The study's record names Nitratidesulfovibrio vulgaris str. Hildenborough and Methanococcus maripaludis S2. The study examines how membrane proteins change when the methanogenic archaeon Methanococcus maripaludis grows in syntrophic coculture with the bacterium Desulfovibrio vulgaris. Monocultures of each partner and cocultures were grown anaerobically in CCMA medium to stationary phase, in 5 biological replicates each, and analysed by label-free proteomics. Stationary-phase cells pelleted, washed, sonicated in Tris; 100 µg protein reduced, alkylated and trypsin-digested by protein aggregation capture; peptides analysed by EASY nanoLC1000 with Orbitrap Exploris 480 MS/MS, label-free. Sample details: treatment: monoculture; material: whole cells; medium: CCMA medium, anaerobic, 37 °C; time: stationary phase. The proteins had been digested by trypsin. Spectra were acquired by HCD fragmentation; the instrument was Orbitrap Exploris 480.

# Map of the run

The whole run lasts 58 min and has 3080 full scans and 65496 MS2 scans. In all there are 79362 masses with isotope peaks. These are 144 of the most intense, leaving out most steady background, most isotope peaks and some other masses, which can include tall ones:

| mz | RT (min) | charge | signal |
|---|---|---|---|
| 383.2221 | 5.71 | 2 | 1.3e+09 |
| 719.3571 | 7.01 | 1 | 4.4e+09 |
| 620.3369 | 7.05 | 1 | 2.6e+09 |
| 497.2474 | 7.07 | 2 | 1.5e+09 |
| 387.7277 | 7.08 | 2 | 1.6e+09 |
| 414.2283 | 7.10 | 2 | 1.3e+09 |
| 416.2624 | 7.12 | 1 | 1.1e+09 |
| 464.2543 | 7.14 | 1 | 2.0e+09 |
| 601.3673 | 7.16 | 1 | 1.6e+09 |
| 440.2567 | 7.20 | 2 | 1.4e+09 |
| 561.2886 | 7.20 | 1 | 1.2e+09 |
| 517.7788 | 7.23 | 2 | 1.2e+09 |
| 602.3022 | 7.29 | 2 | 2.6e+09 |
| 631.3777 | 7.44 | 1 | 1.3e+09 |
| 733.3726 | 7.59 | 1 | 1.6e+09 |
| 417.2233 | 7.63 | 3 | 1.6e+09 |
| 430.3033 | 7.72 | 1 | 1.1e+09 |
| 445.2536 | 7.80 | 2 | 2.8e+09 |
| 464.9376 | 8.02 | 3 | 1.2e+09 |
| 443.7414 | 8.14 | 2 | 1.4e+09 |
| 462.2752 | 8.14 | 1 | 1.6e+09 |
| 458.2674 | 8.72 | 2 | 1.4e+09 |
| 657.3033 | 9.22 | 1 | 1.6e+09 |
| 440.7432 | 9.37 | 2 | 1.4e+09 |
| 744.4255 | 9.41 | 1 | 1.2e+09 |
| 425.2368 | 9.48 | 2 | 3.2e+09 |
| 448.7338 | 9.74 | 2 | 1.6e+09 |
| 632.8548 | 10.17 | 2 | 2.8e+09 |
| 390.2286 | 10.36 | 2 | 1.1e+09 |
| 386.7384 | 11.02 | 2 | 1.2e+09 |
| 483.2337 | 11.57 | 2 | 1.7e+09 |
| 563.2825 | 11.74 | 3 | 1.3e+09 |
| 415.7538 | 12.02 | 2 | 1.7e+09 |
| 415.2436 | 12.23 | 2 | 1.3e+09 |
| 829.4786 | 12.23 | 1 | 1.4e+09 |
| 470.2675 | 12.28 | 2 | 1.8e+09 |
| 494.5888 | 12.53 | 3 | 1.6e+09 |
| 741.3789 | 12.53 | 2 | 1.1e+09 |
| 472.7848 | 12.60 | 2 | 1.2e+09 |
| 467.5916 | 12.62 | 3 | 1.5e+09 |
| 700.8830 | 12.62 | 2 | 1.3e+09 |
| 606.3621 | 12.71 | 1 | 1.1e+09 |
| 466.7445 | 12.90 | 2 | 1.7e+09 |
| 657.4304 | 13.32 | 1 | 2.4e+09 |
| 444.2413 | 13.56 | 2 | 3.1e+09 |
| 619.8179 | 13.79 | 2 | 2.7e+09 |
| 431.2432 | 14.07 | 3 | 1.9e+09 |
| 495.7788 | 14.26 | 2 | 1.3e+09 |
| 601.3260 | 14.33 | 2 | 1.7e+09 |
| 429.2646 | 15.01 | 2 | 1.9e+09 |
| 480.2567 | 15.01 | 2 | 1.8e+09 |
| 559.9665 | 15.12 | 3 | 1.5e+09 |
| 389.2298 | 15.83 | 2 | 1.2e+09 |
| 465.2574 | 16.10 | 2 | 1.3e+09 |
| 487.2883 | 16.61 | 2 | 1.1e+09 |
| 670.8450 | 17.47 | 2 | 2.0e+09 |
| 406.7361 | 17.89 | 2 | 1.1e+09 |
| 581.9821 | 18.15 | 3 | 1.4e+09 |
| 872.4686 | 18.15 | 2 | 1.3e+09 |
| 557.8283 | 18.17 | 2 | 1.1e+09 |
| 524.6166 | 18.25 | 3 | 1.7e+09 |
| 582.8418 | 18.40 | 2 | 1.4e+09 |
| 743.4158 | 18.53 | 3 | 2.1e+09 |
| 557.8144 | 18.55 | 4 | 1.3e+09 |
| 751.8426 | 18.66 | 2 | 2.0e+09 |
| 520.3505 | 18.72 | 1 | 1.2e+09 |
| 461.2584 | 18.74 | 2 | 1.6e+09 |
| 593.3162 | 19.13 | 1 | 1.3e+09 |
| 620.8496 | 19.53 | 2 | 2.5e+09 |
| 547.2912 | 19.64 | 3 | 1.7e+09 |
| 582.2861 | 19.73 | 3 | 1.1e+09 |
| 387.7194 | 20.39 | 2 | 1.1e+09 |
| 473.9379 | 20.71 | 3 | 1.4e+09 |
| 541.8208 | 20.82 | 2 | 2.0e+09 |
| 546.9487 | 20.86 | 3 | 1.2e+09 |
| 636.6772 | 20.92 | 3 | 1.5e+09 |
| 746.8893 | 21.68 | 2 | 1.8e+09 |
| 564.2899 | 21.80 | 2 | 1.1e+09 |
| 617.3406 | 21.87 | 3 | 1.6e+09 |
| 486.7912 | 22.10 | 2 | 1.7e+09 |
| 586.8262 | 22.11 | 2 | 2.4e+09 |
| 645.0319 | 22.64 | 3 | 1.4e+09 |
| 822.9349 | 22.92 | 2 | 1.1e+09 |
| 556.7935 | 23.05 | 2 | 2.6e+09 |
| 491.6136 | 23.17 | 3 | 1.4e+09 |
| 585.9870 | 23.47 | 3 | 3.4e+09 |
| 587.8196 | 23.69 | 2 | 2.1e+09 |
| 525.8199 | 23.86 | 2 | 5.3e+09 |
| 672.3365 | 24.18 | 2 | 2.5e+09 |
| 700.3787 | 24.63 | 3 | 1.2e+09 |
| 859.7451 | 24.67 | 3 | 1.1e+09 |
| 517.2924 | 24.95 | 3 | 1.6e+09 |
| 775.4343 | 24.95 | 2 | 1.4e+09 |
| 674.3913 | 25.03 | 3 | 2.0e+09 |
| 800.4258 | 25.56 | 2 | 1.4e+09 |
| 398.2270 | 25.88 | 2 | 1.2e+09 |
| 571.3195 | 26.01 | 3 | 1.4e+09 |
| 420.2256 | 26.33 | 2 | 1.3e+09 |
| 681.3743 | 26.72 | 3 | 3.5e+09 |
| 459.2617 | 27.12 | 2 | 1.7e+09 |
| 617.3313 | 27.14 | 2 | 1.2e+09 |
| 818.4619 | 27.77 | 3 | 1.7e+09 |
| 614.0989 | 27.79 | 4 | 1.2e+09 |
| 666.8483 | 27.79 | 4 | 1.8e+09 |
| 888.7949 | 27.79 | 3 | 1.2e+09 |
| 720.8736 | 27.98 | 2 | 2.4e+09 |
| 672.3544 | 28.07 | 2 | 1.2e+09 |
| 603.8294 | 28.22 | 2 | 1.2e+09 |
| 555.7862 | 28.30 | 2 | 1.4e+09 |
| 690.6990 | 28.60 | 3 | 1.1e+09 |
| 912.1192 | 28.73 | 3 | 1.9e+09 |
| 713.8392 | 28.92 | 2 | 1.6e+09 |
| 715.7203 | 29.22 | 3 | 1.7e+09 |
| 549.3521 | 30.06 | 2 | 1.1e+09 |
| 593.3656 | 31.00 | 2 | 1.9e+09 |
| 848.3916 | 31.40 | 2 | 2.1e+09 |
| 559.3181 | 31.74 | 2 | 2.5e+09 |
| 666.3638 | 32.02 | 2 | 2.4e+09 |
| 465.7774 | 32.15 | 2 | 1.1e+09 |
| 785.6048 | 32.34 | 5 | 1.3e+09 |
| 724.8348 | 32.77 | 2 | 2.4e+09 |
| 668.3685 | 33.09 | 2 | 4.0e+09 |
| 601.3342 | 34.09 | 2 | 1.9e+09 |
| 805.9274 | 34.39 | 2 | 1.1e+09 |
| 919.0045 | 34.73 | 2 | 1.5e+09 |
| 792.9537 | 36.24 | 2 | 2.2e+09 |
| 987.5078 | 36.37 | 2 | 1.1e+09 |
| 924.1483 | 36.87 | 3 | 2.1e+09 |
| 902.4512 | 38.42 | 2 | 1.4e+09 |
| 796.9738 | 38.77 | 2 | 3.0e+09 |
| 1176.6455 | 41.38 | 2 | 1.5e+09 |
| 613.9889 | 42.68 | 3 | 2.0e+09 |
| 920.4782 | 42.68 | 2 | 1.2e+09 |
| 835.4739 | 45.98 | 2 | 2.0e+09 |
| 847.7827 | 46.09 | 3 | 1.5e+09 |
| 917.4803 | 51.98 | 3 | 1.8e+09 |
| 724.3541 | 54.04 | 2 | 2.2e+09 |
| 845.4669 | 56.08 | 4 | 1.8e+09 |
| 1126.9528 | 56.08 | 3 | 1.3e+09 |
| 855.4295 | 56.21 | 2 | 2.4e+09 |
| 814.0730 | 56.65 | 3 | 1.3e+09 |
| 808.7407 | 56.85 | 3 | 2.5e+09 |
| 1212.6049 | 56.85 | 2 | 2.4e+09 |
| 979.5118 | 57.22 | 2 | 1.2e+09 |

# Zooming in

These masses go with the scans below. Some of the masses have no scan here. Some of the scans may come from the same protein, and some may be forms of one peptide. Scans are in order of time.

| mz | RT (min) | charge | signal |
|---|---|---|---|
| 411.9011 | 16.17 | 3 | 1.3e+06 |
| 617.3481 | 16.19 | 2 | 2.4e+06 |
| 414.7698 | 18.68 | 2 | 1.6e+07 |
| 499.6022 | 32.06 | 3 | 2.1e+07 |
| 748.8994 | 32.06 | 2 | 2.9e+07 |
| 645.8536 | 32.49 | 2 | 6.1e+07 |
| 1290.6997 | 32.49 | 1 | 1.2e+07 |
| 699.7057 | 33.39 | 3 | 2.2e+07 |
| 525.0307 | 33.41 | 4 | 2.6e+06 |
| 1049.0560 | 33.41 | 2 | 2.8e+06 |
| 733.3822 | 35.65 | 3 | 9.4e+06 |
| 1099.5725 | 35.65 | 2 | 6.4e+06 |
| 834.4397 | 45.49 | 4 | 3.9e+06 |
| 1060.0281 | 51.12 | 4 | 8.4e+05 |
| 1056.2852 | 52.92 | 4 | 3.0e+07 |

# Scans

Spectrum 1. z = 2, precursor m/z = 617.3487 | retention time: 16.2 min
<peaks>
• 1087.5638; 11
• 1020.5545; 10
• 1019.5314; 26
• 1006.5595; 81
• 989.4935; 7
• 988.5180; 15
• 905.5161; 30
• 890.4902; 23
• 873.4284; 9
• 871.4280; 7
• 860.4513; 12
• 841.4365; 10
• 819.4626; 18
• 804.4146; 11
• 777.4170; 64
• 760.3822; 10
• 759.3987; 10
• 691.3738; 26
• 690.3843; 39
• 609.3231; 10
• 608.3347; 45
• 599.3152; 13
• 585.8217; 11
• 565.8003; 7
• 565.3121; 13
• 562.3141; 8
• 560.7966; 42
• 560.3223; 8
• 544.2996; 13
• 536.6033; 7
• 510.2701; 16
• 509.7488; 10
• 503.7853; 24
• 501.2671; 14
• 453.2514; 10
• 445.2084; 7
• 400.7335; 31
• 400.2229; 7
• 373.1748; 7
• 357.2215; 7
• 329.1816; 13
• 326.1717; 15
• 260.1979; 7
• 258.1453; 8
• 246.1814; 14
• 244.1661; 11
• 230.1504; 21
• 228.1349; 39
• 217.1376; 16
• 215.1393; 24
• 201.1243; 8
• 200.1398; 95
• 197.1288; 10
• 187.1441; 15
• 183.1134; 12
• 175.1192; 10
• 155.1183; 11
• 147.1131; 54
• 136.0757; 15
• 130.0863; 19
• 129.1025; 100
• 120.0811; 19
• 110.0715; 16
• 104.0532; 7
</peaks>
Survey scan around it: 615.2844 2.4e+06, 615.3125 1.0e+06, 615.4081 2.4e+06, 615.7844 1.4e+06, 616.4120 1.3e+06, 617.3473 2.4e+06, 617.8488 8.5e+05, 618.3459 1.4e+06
Call: NITKSPAEFVK
Chance of being right: 99%
Source protein: Type 2 DNA topoisomerase 6 subunit B (top6B, Q6LYK2)
Interpreted peaks:
120.0811 Imm-F
129.1025 y1-H2O
130.0863 y1-NH3
147.1131 y1
187.1441 int(IT-CO)
197.1288 int(IT-H2O)
200.1398 a2
215.1393 int(IT)
228.1349 b2
230.1504 int(TK)
246.1814 y2
329.1816 b3
445.2084 int(PAEF)
453.2514 y8^2
503.7853 y9^2
544.2996 b5
560.3223 y10^2
608.3347 prec-H2O^2
690.3843 y6
759.3987 y7-H2O
760.3822 y7-NH3
777.4170 y7
841.4365 b8
905.5161 y8
988.5180 b9
1006.5595 y9
1087.5638 b10

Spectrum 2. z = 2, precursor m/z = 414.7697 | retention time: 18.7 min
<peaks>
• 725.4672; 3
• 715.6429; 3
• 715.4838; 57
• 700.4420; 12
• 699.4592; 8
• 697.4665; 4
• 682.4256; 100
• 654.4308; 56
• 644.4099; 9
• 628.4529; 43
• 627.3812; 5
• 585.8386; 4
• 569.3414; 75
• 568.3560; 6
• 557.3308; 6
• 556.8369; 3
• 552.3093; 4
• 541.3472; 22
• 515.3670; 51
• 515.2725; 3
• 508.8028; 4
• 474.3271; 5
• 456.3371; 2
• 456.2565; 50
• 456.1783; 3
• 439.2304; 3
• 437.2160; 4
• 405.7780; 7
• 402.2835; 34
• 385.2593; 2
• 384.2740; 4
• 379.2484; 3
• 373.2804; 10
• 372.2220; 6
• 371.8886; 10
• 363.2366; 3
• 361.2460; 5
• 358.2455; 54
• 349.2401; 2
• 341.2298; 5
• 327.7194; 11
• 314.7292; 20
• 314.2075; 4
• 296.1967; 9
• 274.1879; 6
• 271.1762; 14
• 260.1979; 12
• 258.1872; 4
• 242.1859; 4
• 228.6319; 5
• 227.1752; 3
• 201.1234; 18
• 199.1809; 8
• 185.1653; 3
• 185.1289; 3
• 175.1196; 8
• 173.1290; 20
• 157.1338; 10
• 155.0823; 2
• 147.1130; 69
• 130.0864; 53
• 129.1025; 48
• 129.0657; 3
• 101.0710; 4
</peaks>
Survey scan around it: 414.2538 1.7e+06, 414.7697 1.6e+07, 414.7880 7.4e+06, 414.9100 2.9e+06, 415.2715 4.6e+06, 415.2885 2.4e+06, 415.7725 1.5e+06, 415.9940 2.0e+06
Call: AIRDLLK
Chance of being right: 98%
Source protein: Type 2 DNA topoisomerase 6 subunit B (top6B, Q6LYK2)
Interpreted peaks:
129.1025 y1-H2O
130.0864 y1-NH3
147.1130 y1
157.1338 a2
185.1289 b2
199.1809 int(LL-CO)
227.1752 int(LL)
228.6319 b4^2
242.1859 y2-H2O
260.1979 y2
341.2298 b3
373.2804 y3
379.2484 y6^2
439.2304 b4-NH3
456.2565 b4
541.3472 a5
552.3093 b5-NH3
569.3414 b5
627.3812 y5-NH3
644.4099 y5
654.4308 a6
682.4256 b6

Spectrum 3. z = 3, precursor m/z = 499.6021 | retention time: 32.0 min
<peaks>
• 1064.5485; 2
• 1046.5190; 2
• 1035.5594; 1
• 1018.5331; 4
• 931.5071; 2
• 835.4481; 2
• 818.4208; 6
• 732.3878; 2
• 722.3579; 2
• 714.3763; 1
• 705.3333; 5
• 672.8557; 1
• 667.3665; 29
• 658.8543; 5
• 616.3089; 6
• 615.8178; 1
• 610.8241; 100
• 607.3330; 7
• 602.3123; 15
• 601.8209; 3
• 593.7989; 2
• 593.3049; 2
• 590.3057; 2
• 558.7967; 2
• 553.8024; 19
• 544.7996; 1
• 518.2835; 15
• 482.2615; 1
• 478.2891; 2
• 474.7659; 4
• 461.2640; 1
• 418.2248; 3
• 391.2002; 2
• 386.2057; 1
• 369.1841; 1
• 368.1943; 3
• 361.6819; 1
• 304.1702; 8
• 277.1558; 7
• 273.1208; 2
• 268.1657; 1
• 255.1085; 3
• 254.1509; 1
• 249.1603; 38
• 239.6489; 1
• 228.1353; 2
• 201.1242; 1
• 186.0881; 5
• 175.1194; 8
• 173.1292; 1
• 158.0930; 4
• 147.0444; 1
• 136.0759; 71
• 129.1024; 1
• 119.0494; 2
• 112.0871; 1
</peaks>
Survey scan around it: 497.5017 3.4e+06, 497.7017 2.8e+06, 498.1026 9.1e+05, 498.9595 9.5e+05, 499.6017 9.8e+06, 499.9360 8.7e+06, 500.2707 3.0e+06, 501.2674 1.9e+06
Call: YLNASLLDEFRR
Chance of being right: 99%
Source protein: Type 2 DNA topoisomerase 6 subunit B (top6B, Q6LYK2)
Interpreted peaks:
112.0871 Imm-R-NH3
136.0759 Imm-Y
158.0930 y1-NH3
173.1292 int(SL-CO)
175.1194 y1
186.0881 int(NA)
201.1242 int(SL)
228.1353 int(LN)
239.6489 y3^2
249.1603 a2
255.1085 int(NAS-H2O)
273.1208 int(NAS)
277.1558 b2
304.1702 y4^2
361.6819 y5^2
386.2057 int(LNAS)
391.2002 b3
418.2248 y6^2
461.2640 y3-NH3
474.7659 y7^2
478.2891 y3
518.2835 y8^2
544.7996 y9-H2O^2
553.8024 y9^2
590.3057 y4-NH3
601.8209 y10-H2O^2
602.3123 y10-NH3^2
607.3330 y4
610.8241 y10^2
658.8543 y11-NH3^2
667.3665 y11^2
705.3333 y5-NH3
722.3579 y5
818.4208 y6-NH3
835.4481 y6
931.5071 y7-NH3
1018.5331 y8-NH3
1035.5594 y8

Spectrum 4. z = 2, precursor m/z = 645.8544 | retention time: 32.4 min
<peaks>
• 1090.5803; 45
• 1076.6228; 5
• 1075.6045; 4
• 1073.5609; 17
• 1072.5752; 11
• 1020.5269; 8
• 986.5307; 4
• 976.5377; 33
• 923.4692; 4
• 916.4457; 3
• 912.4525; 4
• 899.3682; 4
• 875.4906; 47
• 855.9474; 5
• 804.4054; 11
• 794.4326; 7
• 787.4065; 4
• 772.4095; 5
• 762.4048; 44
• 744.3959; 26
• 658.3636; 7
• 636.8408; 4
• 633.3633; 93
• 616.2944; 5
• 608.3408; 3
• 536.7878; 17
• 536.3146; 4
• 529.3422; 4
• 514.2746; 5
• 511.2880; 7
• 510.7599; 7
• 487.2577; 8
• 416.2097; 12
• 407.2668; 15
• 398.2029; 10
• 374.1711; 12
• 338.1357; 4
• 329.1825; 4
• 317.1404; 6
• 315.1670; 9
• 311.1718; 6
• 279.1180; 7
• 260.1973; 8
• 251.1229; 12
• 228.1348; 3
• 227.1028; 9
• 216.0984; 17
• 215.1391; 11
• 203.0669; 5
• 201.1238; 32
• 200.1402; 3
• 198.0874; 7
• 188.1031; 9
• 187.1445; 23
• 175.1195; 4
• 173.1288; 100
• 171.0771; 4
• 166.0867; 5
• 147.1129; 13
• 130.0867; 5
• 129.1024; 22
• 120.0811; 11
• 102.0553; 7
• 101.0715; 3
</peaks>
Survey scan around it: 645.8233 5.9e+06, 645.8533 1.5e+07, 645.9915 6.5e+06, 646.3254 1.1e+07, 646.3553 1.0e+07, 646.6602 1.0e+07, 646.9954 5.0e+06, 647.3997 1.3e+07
Call: SLNTLEPEFLK
Chance of being right: 99%
Source protein: Type 2 DNA topoisomerase 6 subunit B (top6B, Q6LYK2)
Interpreted peaks:
102.0553 Imm-E
120.0811 Imm-F
129.1024 y1-H2O
130.0867 y1-NH3
147.1129 y1
173.1288 a2
187.1445 int(TL-CO)
188.1031 int(NT-CO)
198.0874 int(NT-H2O)
200.1402 int(LN-CO)
201.1238 b2
215.1391 int(TL)
216.0984 int(NT)
227.1028 int(EP)
228.1348 int(LN)
260.1973 y2
311.1718 int(LNT-H2O)
315.1670 b3
329.1825 int(LNT)
374.1711 int(PEF)
398.2029 b4-H2O
407.2668 y3
487.2577 int(PEFL)
511.2880 b5-H2O
536.3146 y4
536.7878 y9-H2O^2
633.3633 y5
636.8408 prec-H2O^2
744.3959 y6-H2O
762.4048 y6
875.4906 y7
976.5377 y8
1072.5752 y9-H2O
1073.5609 y9-NH3
1090.5803 y9
Probably co-isolated: LKEMGVEEPEWTNFVK/3 at m/z 645.99, with y5 608.3408, b6 658.3636, b7 787.4065, b8 916.4457, y7 923.4692

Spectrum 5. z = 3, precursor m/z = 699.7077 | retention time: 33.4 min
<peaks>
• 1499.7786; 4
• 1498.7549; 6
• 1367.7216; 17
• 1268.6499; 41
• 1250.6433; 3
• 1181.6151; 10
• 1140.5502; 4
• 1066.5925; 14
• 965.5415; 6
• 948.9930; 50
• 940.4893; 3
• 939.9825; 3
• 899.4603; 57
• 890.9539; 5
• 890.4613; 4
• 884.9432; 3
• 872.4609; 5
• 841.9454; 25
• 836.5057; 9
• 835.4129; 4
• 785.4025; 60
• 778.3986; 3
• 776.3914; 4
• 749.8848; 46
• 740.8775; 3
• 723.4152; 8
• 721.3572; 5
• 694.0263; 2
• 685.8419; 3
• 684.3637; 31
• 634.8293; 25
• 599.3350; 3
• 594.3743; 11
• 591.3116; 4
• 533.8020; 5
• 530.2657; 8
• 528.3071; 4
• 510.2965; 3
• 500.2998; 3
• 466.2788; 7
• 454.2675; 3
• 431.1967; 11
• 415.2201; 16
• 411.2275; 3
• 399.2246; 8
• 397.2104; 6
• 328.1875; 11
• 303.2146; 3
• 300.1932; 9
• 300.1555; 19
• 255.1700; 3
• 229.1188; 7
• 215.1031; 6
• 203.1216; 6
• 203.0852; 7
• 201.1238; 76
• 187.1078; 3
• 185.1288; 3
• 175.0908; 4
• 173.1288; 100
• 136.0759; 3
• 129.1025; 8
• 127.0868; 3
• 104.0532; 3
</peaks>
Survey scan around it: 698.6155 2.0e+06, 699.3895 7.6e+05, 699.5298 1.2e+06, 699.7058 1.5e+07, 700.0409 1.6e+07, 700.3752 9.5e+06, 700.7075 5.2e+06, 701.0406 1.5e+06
Call: SLVDLAMVSDTELEKYRK
Chance of being right: 99%
Source protein: Type 2 DNA topoisomerase 6 subunit B (top6B, Q6LYK2)
Interpreted peaks:
104.0532 Imm-M
129.1025 y1-H2O
136.0759 Imm-Y
173.1288 a2
175.0908 int(AM-CO)
185.1288 int(LA)
187.1078 int(VS)
201.1238 b2
203.0852 int(AM)
215.1031 int(VD)
229.1188 int(DL)
300.1555 int(DLA)
300.1932 b3
303.2146 y2
328.1875 int(LVD)
397.2104 b4-H2O
399.2246 int(VDLA)
415.2201 b4
431.1967 int(DLAM)
466.2788 y3
510.2965 b5-H2O
528.3071 b5
533.8020 y8^2
591.3116 y9^2
594.3743 y4
634.8293 y10^2
684.3637 y11^2
694.0263 prec-NH3^3
723.4152 y5
740.8775 y12-H2O^2
749.8848 y12^2
776.3914 y13-H2O^2
785.4025 y13^2
836.5057 y6
841.9454 y14^2
890.4613 y15-H2O^2
890.9539 y15-NH3^2
899.4603 y15^2
939.9825 y16-H2O^2
940.4893 y16-H2O^2 isotope
948.9930 y16^2
965.5415 y7
1066.5925 y8
1181.6151 y9
1250.6433 y10-H2O
1268.6499 y10
1367.7216 y11
1498.7549 y12

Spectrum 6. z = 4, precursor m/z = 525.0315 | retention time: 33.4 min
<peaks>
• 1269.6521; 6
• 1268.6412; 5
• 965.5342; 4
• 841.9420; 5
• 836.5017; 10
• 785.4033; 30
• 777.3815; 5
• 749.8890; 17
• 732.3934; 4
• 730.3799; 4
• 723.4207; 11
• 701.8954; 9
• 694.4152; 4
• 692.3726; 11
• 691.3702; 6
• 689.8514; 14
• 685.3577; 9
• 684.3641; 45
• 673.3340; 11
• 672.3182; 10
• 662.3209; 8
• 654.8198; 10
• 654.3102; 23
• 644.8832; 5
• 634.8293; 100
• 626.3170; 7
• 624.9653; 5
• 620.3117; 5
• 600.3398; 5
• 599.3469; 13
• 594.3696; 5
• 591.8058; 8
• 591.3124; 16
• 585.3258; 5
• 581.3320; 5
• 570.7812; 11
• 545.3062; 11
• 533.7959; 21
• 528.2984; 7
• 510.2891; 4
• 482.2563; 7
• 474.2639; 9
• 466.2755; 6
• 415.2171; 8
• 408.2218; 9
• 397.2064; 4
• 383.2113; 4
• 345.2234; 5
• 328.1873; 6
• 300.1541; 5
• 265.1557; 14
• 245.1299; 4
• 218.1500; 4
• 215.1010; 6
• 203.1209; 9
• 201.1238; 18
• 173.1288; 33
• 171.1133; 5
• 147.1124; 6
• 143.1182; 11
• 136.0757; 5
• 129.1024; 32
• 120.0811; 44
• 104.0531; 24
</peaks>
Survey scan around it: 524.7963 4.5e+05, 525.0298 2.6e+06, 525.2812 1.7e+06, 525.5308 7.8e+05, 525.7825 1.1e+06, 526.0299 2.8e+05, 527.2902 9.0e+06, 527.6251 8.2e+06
The same neutral mass as scan 5, at another charge and at about the same time. The peaks in common include that scan's y8^2, y9^2, y10, y10^2, y11^2, y12^2, y13^2 and y14^2.
Call: SLVDLAMVSDTELEKYRK
Chance of being right: 99%
Source protein: Type 2 DNA topoisomerase 6 subunit B (top6B, Q6LYK2)
Interpreted peaks:
104.0531 Imm-M
129.1024 y1-H2O
136.0757 Imm-Y
147.1124 y1
173.1288 a2
201.1238 b2
215.1010 int(VD)
300.1541 int(DLA)
328.1873 int(LVD)
397.2064 b4-H2O
415.2171 b4
466.2755 y3
474.2639 y7-H2O^2
510.2891 b5-H2O
528.2984 b5
533.7959 y8^2
581.3320 b6-H2O
591.3124 y9^2
594.3696 y4
599.3469 b6
626.3170 y10-NH3^2
634.8293 y10^2
684.3641 y11^2
723.4207 y5
730.3799 b7
749.8890 y12^2
785.4033 y13^2
836.5017 y6
841.9420 y14^2
965.5342 y7
1268.6412 y10
1269.6521 y10 isotope

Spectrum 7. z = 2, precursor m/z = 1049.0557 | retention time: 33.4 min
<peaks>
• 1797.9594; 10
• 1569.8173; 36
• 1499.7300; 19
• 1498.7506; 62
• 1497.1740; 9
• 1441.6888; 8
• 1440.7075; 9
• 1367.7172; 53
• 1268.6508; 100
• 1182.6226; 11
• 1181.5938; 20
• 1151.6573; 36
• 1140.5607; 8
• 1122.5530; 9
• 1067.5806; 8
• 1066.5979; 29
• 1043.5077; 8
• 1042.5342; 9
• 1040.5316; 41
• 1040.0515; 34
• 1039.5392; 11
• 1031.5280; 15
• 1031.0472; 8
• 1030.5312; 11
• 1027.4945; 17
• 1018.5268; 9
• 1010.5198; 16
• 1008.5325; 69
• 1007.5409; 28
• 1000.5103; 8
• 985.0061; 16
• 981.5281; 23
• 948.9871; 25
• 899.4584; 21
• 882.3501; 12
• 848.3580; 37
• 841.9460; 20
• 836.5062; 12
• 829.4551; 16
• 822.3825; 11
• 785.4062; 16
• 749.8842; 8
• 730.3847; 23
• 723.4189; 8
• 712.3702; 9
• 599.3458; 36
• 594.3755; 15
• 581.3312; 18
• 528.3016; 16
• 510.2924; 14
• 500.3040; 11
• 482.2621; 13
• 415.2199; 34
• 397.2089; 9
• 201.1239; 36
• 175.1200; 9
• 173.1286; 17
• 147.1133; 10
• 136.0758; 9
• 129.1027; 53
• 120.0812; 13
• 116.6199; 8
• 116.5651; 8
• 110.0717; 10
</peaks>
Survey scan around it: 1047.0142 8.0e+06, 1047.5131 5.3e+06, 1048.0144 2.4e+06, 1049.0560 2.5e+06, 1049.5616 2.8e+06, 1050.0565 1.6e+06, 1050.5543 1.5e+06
The same neutral mass as scan 6, at another charge and at about the same time. Shared peaks include that scan's y1, y4, y5, y6, y10, y12^2, y13^2 and y14^2.
Call: SLVDLAMVSDTELEKYRK
Chance of being right: 99%
Source protein: Type 2 DNA topoisomerase 6 subunit B (top6B, Q6LYK2)
Interpreted peaks:
129.1027 y1-H2O
136.0758 Imm-Y
147.1133 y1
173.1286 a2
201.1239 b2
397.2089 b4-H2O
415.2199 b4
510.2924 b5-H2O
528.3016 b5
581.3312 b6-H2O
594.3755 y4
599.3458 b6
712.3702 b7-H2O
723.4189 y5
730.3847 b7
749.8842 y12^2
785.4062 y13^2
829.4551 b8
836.5062 y6
841.9460 y14^2
899.4584 y15^2
948.9871 y16^2
1031.5280 b10
1040.0515 prec-H2O^2
1040.5316 prec-NH3^2
1066.5979 y8
1268.6508 y10
1367.7172 y11
1498.7506 y12
1569.8173 y13

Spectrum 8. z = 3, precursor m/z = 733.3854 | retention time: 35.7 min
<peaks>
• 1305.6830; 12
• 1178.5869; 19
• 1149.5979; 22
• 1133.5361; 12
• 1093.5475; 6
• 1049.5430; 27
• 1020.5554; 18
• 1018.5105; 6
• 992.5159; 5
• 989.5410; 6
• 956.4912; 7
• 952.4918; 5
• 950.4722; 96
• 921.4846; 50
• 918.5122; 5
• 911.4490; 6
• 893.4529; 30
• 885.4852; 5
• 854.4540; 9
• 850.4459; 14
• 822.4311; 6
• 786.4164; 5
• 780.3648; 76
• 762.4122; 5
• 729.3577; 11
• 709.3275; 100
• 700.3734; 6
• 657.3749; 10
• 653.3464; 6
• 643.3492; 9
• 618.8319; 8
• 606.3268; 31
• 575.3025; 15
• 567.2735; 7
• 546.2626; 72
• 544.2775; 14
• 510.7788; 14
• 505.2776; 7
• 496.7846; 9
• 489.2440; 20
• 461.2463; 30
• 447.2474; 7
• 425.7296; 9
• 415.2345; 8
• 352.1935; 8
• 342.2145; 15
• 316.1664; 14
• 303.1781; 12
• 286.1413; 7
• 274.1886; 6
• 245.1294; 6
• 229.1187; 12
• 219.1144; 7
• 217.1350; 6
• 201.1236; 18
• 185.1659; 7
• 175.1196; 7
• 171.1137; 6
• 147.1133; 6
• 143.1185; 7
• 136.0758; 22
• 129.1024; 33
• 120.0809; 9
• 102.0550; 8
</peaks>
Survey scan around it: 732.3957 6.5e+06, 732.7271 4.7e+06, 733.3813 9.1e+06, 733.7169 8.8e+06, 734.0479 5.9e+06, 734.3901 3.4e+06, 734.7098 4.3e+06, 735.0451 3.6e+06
Call: TYKGGVPFAVEVGLAYGGEAGR
Chance of being right: 99%
Source protein: Type 2 DNA topoisomerase 6 subunit B (top6B, Q6LYK2)
Interpreted peaks:
102.0550 Imm-E
120.0809 Imm-F
136.0758 Imm-Y
143.1185 int(AV-CO)
171.1137 int(AV)
175.1196 y1
201.1236 int(VE-CO)
219.1144 int(FA)
229.1187 int(VE)
245.1294 b5-H2O^2
286.1413 int(EVG)
303.1781 y3
316.1664 int(PFA)
342.2145 int(KGGV)
352.1935 b7^2
415.2345 int(VPFA)
425.7296 b8^2
461.2463 b9^2
489.2440 y5
510.7788 b10^2
544.2775 int(PFAVE)
546.2626 y6
575.3025 b11^2
606.3268 b6
643.3492 int(PFAVEV)
653.3464 b13^2
709.3275 y7
780.3648 y8
850.4459 b8
893.4529 y9
921.4846 b9
950.4722 y10
1020.5554 b10
1049.5430 y11
1149.5979 b11
1178.5869 y12
1305.6830 b13

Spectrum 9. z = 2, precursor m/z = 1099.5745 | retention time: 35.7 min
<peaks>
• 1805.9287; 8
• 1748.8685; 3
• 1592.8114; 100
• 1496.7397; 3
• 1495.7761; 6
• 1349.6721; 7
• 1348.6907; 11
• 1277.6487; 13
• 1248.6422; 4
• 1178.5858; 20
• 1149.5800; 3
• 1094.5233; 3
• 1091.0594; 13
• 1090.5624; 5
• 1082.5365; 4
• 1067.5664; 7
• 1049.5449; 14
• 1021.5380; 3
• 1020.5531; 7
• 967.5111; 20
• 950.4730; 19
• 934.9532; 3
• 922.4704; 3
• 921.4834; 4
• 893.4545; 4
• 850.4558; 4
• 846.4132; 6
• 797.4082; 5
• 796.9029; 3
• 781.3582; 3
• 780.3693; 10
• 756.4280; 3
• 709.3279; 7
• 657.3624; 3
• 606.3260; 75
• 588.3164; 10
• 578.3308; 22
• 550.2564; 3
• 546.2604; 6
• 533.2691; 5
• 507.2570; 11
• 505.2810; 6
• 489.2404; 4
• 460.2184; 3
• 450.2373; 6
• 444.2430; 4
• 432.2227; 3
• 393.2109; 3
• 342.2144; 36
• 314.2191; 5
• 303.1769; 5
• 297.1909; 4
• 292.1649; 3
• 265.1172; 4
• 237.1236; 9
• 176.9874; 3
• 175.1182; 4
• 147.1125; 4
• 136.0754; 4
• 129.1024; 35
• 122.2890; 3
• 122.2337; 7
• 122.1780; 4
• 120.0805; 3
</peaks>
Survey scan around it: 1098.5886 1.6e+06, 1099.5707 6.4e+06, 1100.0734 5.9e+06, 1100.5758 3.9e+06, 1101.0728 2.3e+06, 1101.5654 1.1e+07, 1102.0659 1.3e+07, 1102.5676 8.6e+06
Same neutral mass as scan 8, at another charge and at about the same time. Recurring here: that scan's y5, y6, y7, y8, y9, y10, y11 and y12.
Call: TYKGGVPFAVEVGLAYGGEAGR
Chance of being right: 99%
Source protein: Type 2 DNA topoisomerase 6 subunit B (top6B, Q6LYK2)
Interpreted peaks:
120.0805 Imm-F
136.0754 Imm-Y
175.1182 y1
237.1236 a2
265.1172 b2
292.1649 int(YK)
303.1769 y3
342.2144 int(KGGV)
393.2109 b3
432.2227 y4
450.2373 b4
489.2404 y5
507.2570 b5
546.2604 y6
578.3308 a6
588.3164 b6-H2O
606.3260 b6
709.3279 y7
780.3693 y8
796.9029 y16^2
797.4082 y16^2 isotope
850.4558 b8
893.4545 y9
921.4834 b9
950.4730 y10
967.5111 y20^2
1020.5531 b10
1049.5449 y11
1090.5624 prec-H2O^2
1091.0594 prec-NH3^2
1149.5800 b11
1178.5858 y12
1248.6422 b12
1277.6487 y13
1348.6907 y14
1495.7761 y15
1592.8114 y16
1748.8685 y18
1805.9287 y19

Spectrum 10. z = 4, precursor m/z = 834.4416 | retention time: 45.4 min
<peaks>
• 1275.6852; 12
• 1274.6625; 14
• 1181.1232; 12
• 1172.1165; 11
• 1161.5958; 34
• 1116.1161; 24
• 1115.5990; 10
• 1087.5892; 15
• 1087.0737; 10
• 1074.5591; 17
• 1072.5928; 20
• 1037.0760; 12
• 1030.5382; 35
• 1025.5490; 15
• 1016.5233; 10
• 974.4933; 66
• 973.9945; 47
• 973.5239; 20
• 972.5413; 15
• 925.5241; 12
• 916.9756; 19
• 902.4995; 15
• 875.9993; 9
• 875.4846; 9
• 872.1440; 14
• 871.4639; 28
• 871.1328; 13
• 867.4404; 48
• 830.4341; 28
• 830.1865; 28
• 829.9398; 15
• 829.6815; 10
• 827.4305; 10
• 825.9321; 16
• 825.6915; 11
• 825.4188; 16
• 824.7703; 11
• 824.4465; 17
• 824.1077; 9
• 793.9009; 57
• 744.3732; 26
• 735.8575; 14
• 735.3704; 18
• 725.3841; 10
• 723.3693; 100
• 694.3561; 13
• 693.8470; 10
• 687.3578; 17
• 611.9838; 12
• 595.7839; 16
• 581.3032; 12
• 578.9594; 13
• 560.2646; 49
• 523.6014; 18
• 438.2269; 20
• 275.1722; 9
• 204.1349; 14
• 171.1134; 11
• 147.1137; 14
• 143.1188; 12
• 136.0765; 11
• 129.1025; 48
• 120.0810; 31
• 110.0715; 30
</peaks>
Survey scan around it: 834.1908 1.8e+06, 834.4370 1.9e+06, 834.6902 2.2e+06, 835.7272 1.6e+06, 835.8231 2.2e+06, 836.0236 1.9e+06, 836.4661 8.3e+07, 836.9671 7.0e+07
Call: RYGLRNDEDAPVTVFVNLISTHIPYTSAGK selected as M+1
Chance of being right: 99%
Source protein: Type 2 DNA topoisomerase 6 subunit B (top6B, Q6LYK2)
Interpreted peaks:
110.0715 Imm-H
120.0810 Imm-F
129.1025 y1-H2O
136.0765 Imm-Y
143.1188 int(GL-CO)
147.1137 y1
171.1134 int(GL)
204.1349 y2
275.1722 y3
438.2269 b7^2
560.2646 b9^2
581.3032 y11^2
595.7839 b10^2
687.3578 b18^3
693.8470 b12^2
723.3693 y7
735.3704 b13-H2O^2
735.8575 b13-NH3^2
744.3732 b13^2
793.9009 b14^2
829.6815 prec-H2O^4
829.9398 prec-NH3^4
830.1865 prec-NH3^4 isotope
830.4341 prec-NH3^4 2nd isotope
867.4404 b15^2
871.1328 b23^3
871.4639 b23^3 isotope
916.9756 b16^2
973.5239 y9
973.9945 b17^2
974.4933 b17^2 isotope
1030.5382 b18^2
1072.5928 y20^2
1074.5591 y10
1087.0737 b19^2
1161.5958 y11
1172.1165 b21-H2O^2
1181.1232 b21^2
1274.6625 y12

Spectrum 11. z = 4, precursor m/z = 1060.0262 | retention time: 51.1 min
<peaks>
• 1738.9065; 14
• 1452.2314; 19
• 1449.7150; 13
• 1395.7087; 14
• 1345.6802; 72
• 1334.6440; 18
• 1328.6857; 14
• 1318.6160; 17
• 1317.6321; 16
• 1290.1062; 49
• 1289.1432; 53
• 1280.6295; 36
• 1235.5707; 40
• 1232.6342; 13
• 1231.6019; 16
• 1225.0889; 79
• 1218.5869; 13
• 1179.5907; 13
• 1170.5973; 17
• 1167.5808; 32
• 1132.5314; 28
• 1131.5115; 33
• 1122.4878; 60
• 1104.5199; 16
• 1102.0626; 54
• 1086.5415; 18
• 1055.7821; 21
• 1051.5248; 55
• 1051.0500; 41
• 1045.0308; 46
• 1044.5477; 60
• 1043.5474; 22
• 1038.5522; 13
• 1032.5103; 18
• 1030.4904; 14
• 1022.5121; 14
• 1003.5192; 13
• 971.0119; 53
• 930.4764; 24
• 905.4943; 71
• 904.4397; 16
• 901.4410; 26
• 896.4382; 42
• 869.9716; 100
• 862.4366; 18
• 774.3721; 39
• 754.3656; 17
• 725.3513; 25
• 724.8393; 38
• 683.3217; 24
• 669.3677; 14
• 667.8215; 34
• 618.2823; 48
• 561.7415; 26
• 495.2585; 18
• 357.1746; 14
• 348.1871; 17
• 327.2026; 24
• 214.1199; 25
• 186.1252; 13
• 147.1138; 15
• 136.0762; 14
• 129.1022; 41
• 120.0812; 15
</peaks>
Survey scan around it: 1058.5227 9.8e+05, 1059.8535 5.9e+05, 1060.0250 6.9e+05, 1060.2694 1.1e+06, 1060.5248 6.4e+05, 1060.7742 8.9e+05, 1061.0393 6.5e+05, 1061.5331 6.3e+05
Call: EM(ox)TWKDSEVIVNVLQDMDFMAPSTVGLRPIGEENIEK
Chance of being right: 90%
Source protein: Type 2 DNA topoisomerase 6 subunit B (top6B, Q6LYK2)
Interpreted peaks:
120.0812 Imm-F
129.1022 y1-H2O
147.1138 y1
186.1252 int(VN-CO)
214.1199 int(VN)
327.2026 int(IVN)
561.7415 b9^2
618.2823 b10^2
667.8215 b11^2
669.3677 y12-NH3^2
724.8393 b12^2
774.3721 b13^2
869.9716 y16^2
905.4943 y17^2
930.4764 y25^3
971.0119 y18^2
1044.5477 y19^2
1055.7821 prec-NH3^4
1102.0626 y20^2
1122.4878 b9
1167.5808 y21^2
1225.0889 y22^2
1235.5707 b10
1280.6295 y23-NH3^2
1289.1432 y23^2
1334.6440 b11
1345.6802 y24^2
1452.2314 y26^2
1738.9065 y16

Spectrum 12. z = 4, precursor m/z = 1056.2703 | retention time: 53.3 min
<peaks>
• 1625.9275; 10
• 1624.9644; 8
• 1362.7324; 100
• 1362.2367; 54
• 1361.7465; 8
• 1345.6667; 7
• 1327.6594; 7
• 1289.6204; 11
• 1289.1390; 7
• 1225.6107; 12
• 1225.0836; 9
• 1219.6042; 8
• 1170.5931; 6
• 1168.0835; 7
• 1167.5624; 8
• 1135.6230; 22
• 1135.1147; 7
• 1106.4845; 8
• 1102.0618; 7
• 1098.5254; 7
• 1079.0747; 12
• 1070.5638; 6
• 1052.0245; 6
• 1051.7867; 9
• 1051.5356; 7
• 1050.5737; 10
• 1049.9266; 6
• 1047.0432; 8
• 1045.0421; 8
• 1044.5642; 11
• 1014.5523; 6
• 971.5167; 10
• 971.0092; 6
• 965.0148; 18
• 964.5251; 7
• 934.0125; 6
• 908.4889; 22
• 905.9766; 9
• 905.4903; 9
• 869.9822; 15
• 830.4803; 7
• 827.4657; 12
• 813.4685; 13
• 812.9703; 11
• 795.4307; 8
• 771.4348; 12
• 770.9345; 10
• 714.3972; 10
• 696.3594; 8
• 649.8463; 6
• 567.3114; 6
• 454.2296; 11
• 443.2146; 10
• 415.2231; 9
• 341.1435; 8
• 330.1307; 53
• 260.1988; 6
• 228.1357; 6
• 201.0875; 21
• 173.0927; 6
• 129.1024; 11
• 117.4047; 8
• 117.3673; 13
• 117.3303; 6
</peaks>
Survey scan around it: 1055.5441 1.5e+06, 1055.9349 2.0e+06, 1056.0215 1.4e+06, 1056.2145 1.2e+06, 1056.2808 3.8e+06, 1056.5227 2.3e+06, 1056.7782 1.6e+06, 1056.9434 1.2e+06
Compared with scan 11, the neutral mass is about 15.02 Da lighter. The peaks in common include scan 11's y17^2, y18^2, y19^2, y20^2, y21^2, y22^2, y23^2 and y24^2.
Call: EMTWKDSEVIVN(deam)VLQDMDFMAPSTVGLRPIGEENIEK
Chance of being right: 55%
Alternative assignments: EMTWKDSEVIVNVLQDMDFMAPSTVGLRPIGEENIEK selected as M+1 30%
The extra dalton could be deamidation or an isotope peak.
Source protein: Type 2 DNA topoisomerase 6 subunit B (top6B, Q6LYK2)
Interpreted peaks, taking the likeliest candidate:
129.1024 y1-H2O
869.9822 y16^2
905.4903 y17^2
971.0092 y18^2
971.5167 y18^2 isotope
1044.5642 y19^2
1052.0245 prec-NH3^4
1102.0618 y20^2
1106.4845 b9
1167.5624 y21^2
1225.0836 y22^2
1225.6107 y33^3
1289.1390 y23^2
1345.6667 y24^2

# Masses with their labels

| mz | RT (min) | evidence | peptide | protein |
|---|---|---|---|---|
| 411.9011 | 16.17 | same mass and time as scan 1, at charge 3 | NITKSPAEFVK | top6B |
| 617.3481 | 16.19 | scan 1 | NITKSPAEFVK | top6B |
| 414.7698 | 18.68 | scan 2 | AIRDLLK | top6B |
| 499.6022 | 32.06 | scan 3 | YLNASLLDEFRR | top6B |
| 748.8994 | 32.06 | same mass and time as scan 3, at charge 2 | YLNASLLDEFRR | top6B |
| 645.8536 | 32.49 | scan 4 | SLNTLEPEFLK | top6B |
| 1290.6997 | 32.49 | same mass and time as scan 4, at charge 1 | SLNTLEPEFLK | top6B |
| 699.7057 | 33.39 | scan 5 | SLVDLAMVSDTELEKYRK | top6B |
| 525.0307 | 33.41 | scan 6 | SLVDLAMVSDTELEKYRK | top6B |
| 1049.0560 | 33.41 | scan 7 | SLVDLAMVSDTELEKYRK | top6B |
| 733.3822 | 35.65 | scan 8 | TYKGGVPFAVEVGLAYGGEAGR | top6B |
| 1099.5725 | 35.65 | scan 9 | TYKGGVPFAVEVGLAYGGEAGR | top6B |
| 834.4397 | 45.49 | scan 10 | RYGLRNDEDAPVTVFVNLISTHIPYTSAGK selected as M+1 | top6B |
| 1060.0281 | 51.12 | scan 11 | EM(ox)TWKDSEVIVNVLQDMDFMAPSTVGLRPIGEENIEK | top6B |
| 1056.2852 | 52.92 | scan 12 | EMTWKDSEVIVN(deam)VLQDMDFMAPSTVGLRPIGEENIEK (uncertain) | top6B |

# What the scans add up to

- Scans 1, 2, 3, 4, 5, 6, 7, 8, 9, 10, 11 and 12: 8 peptides of Type 2 DNA topoisomerase 6 subunit B (top6B, Q6LYK2). These scans cover residues 386-397, 401-436, 441-488, 496-517 and 556-585 of its 664 residues.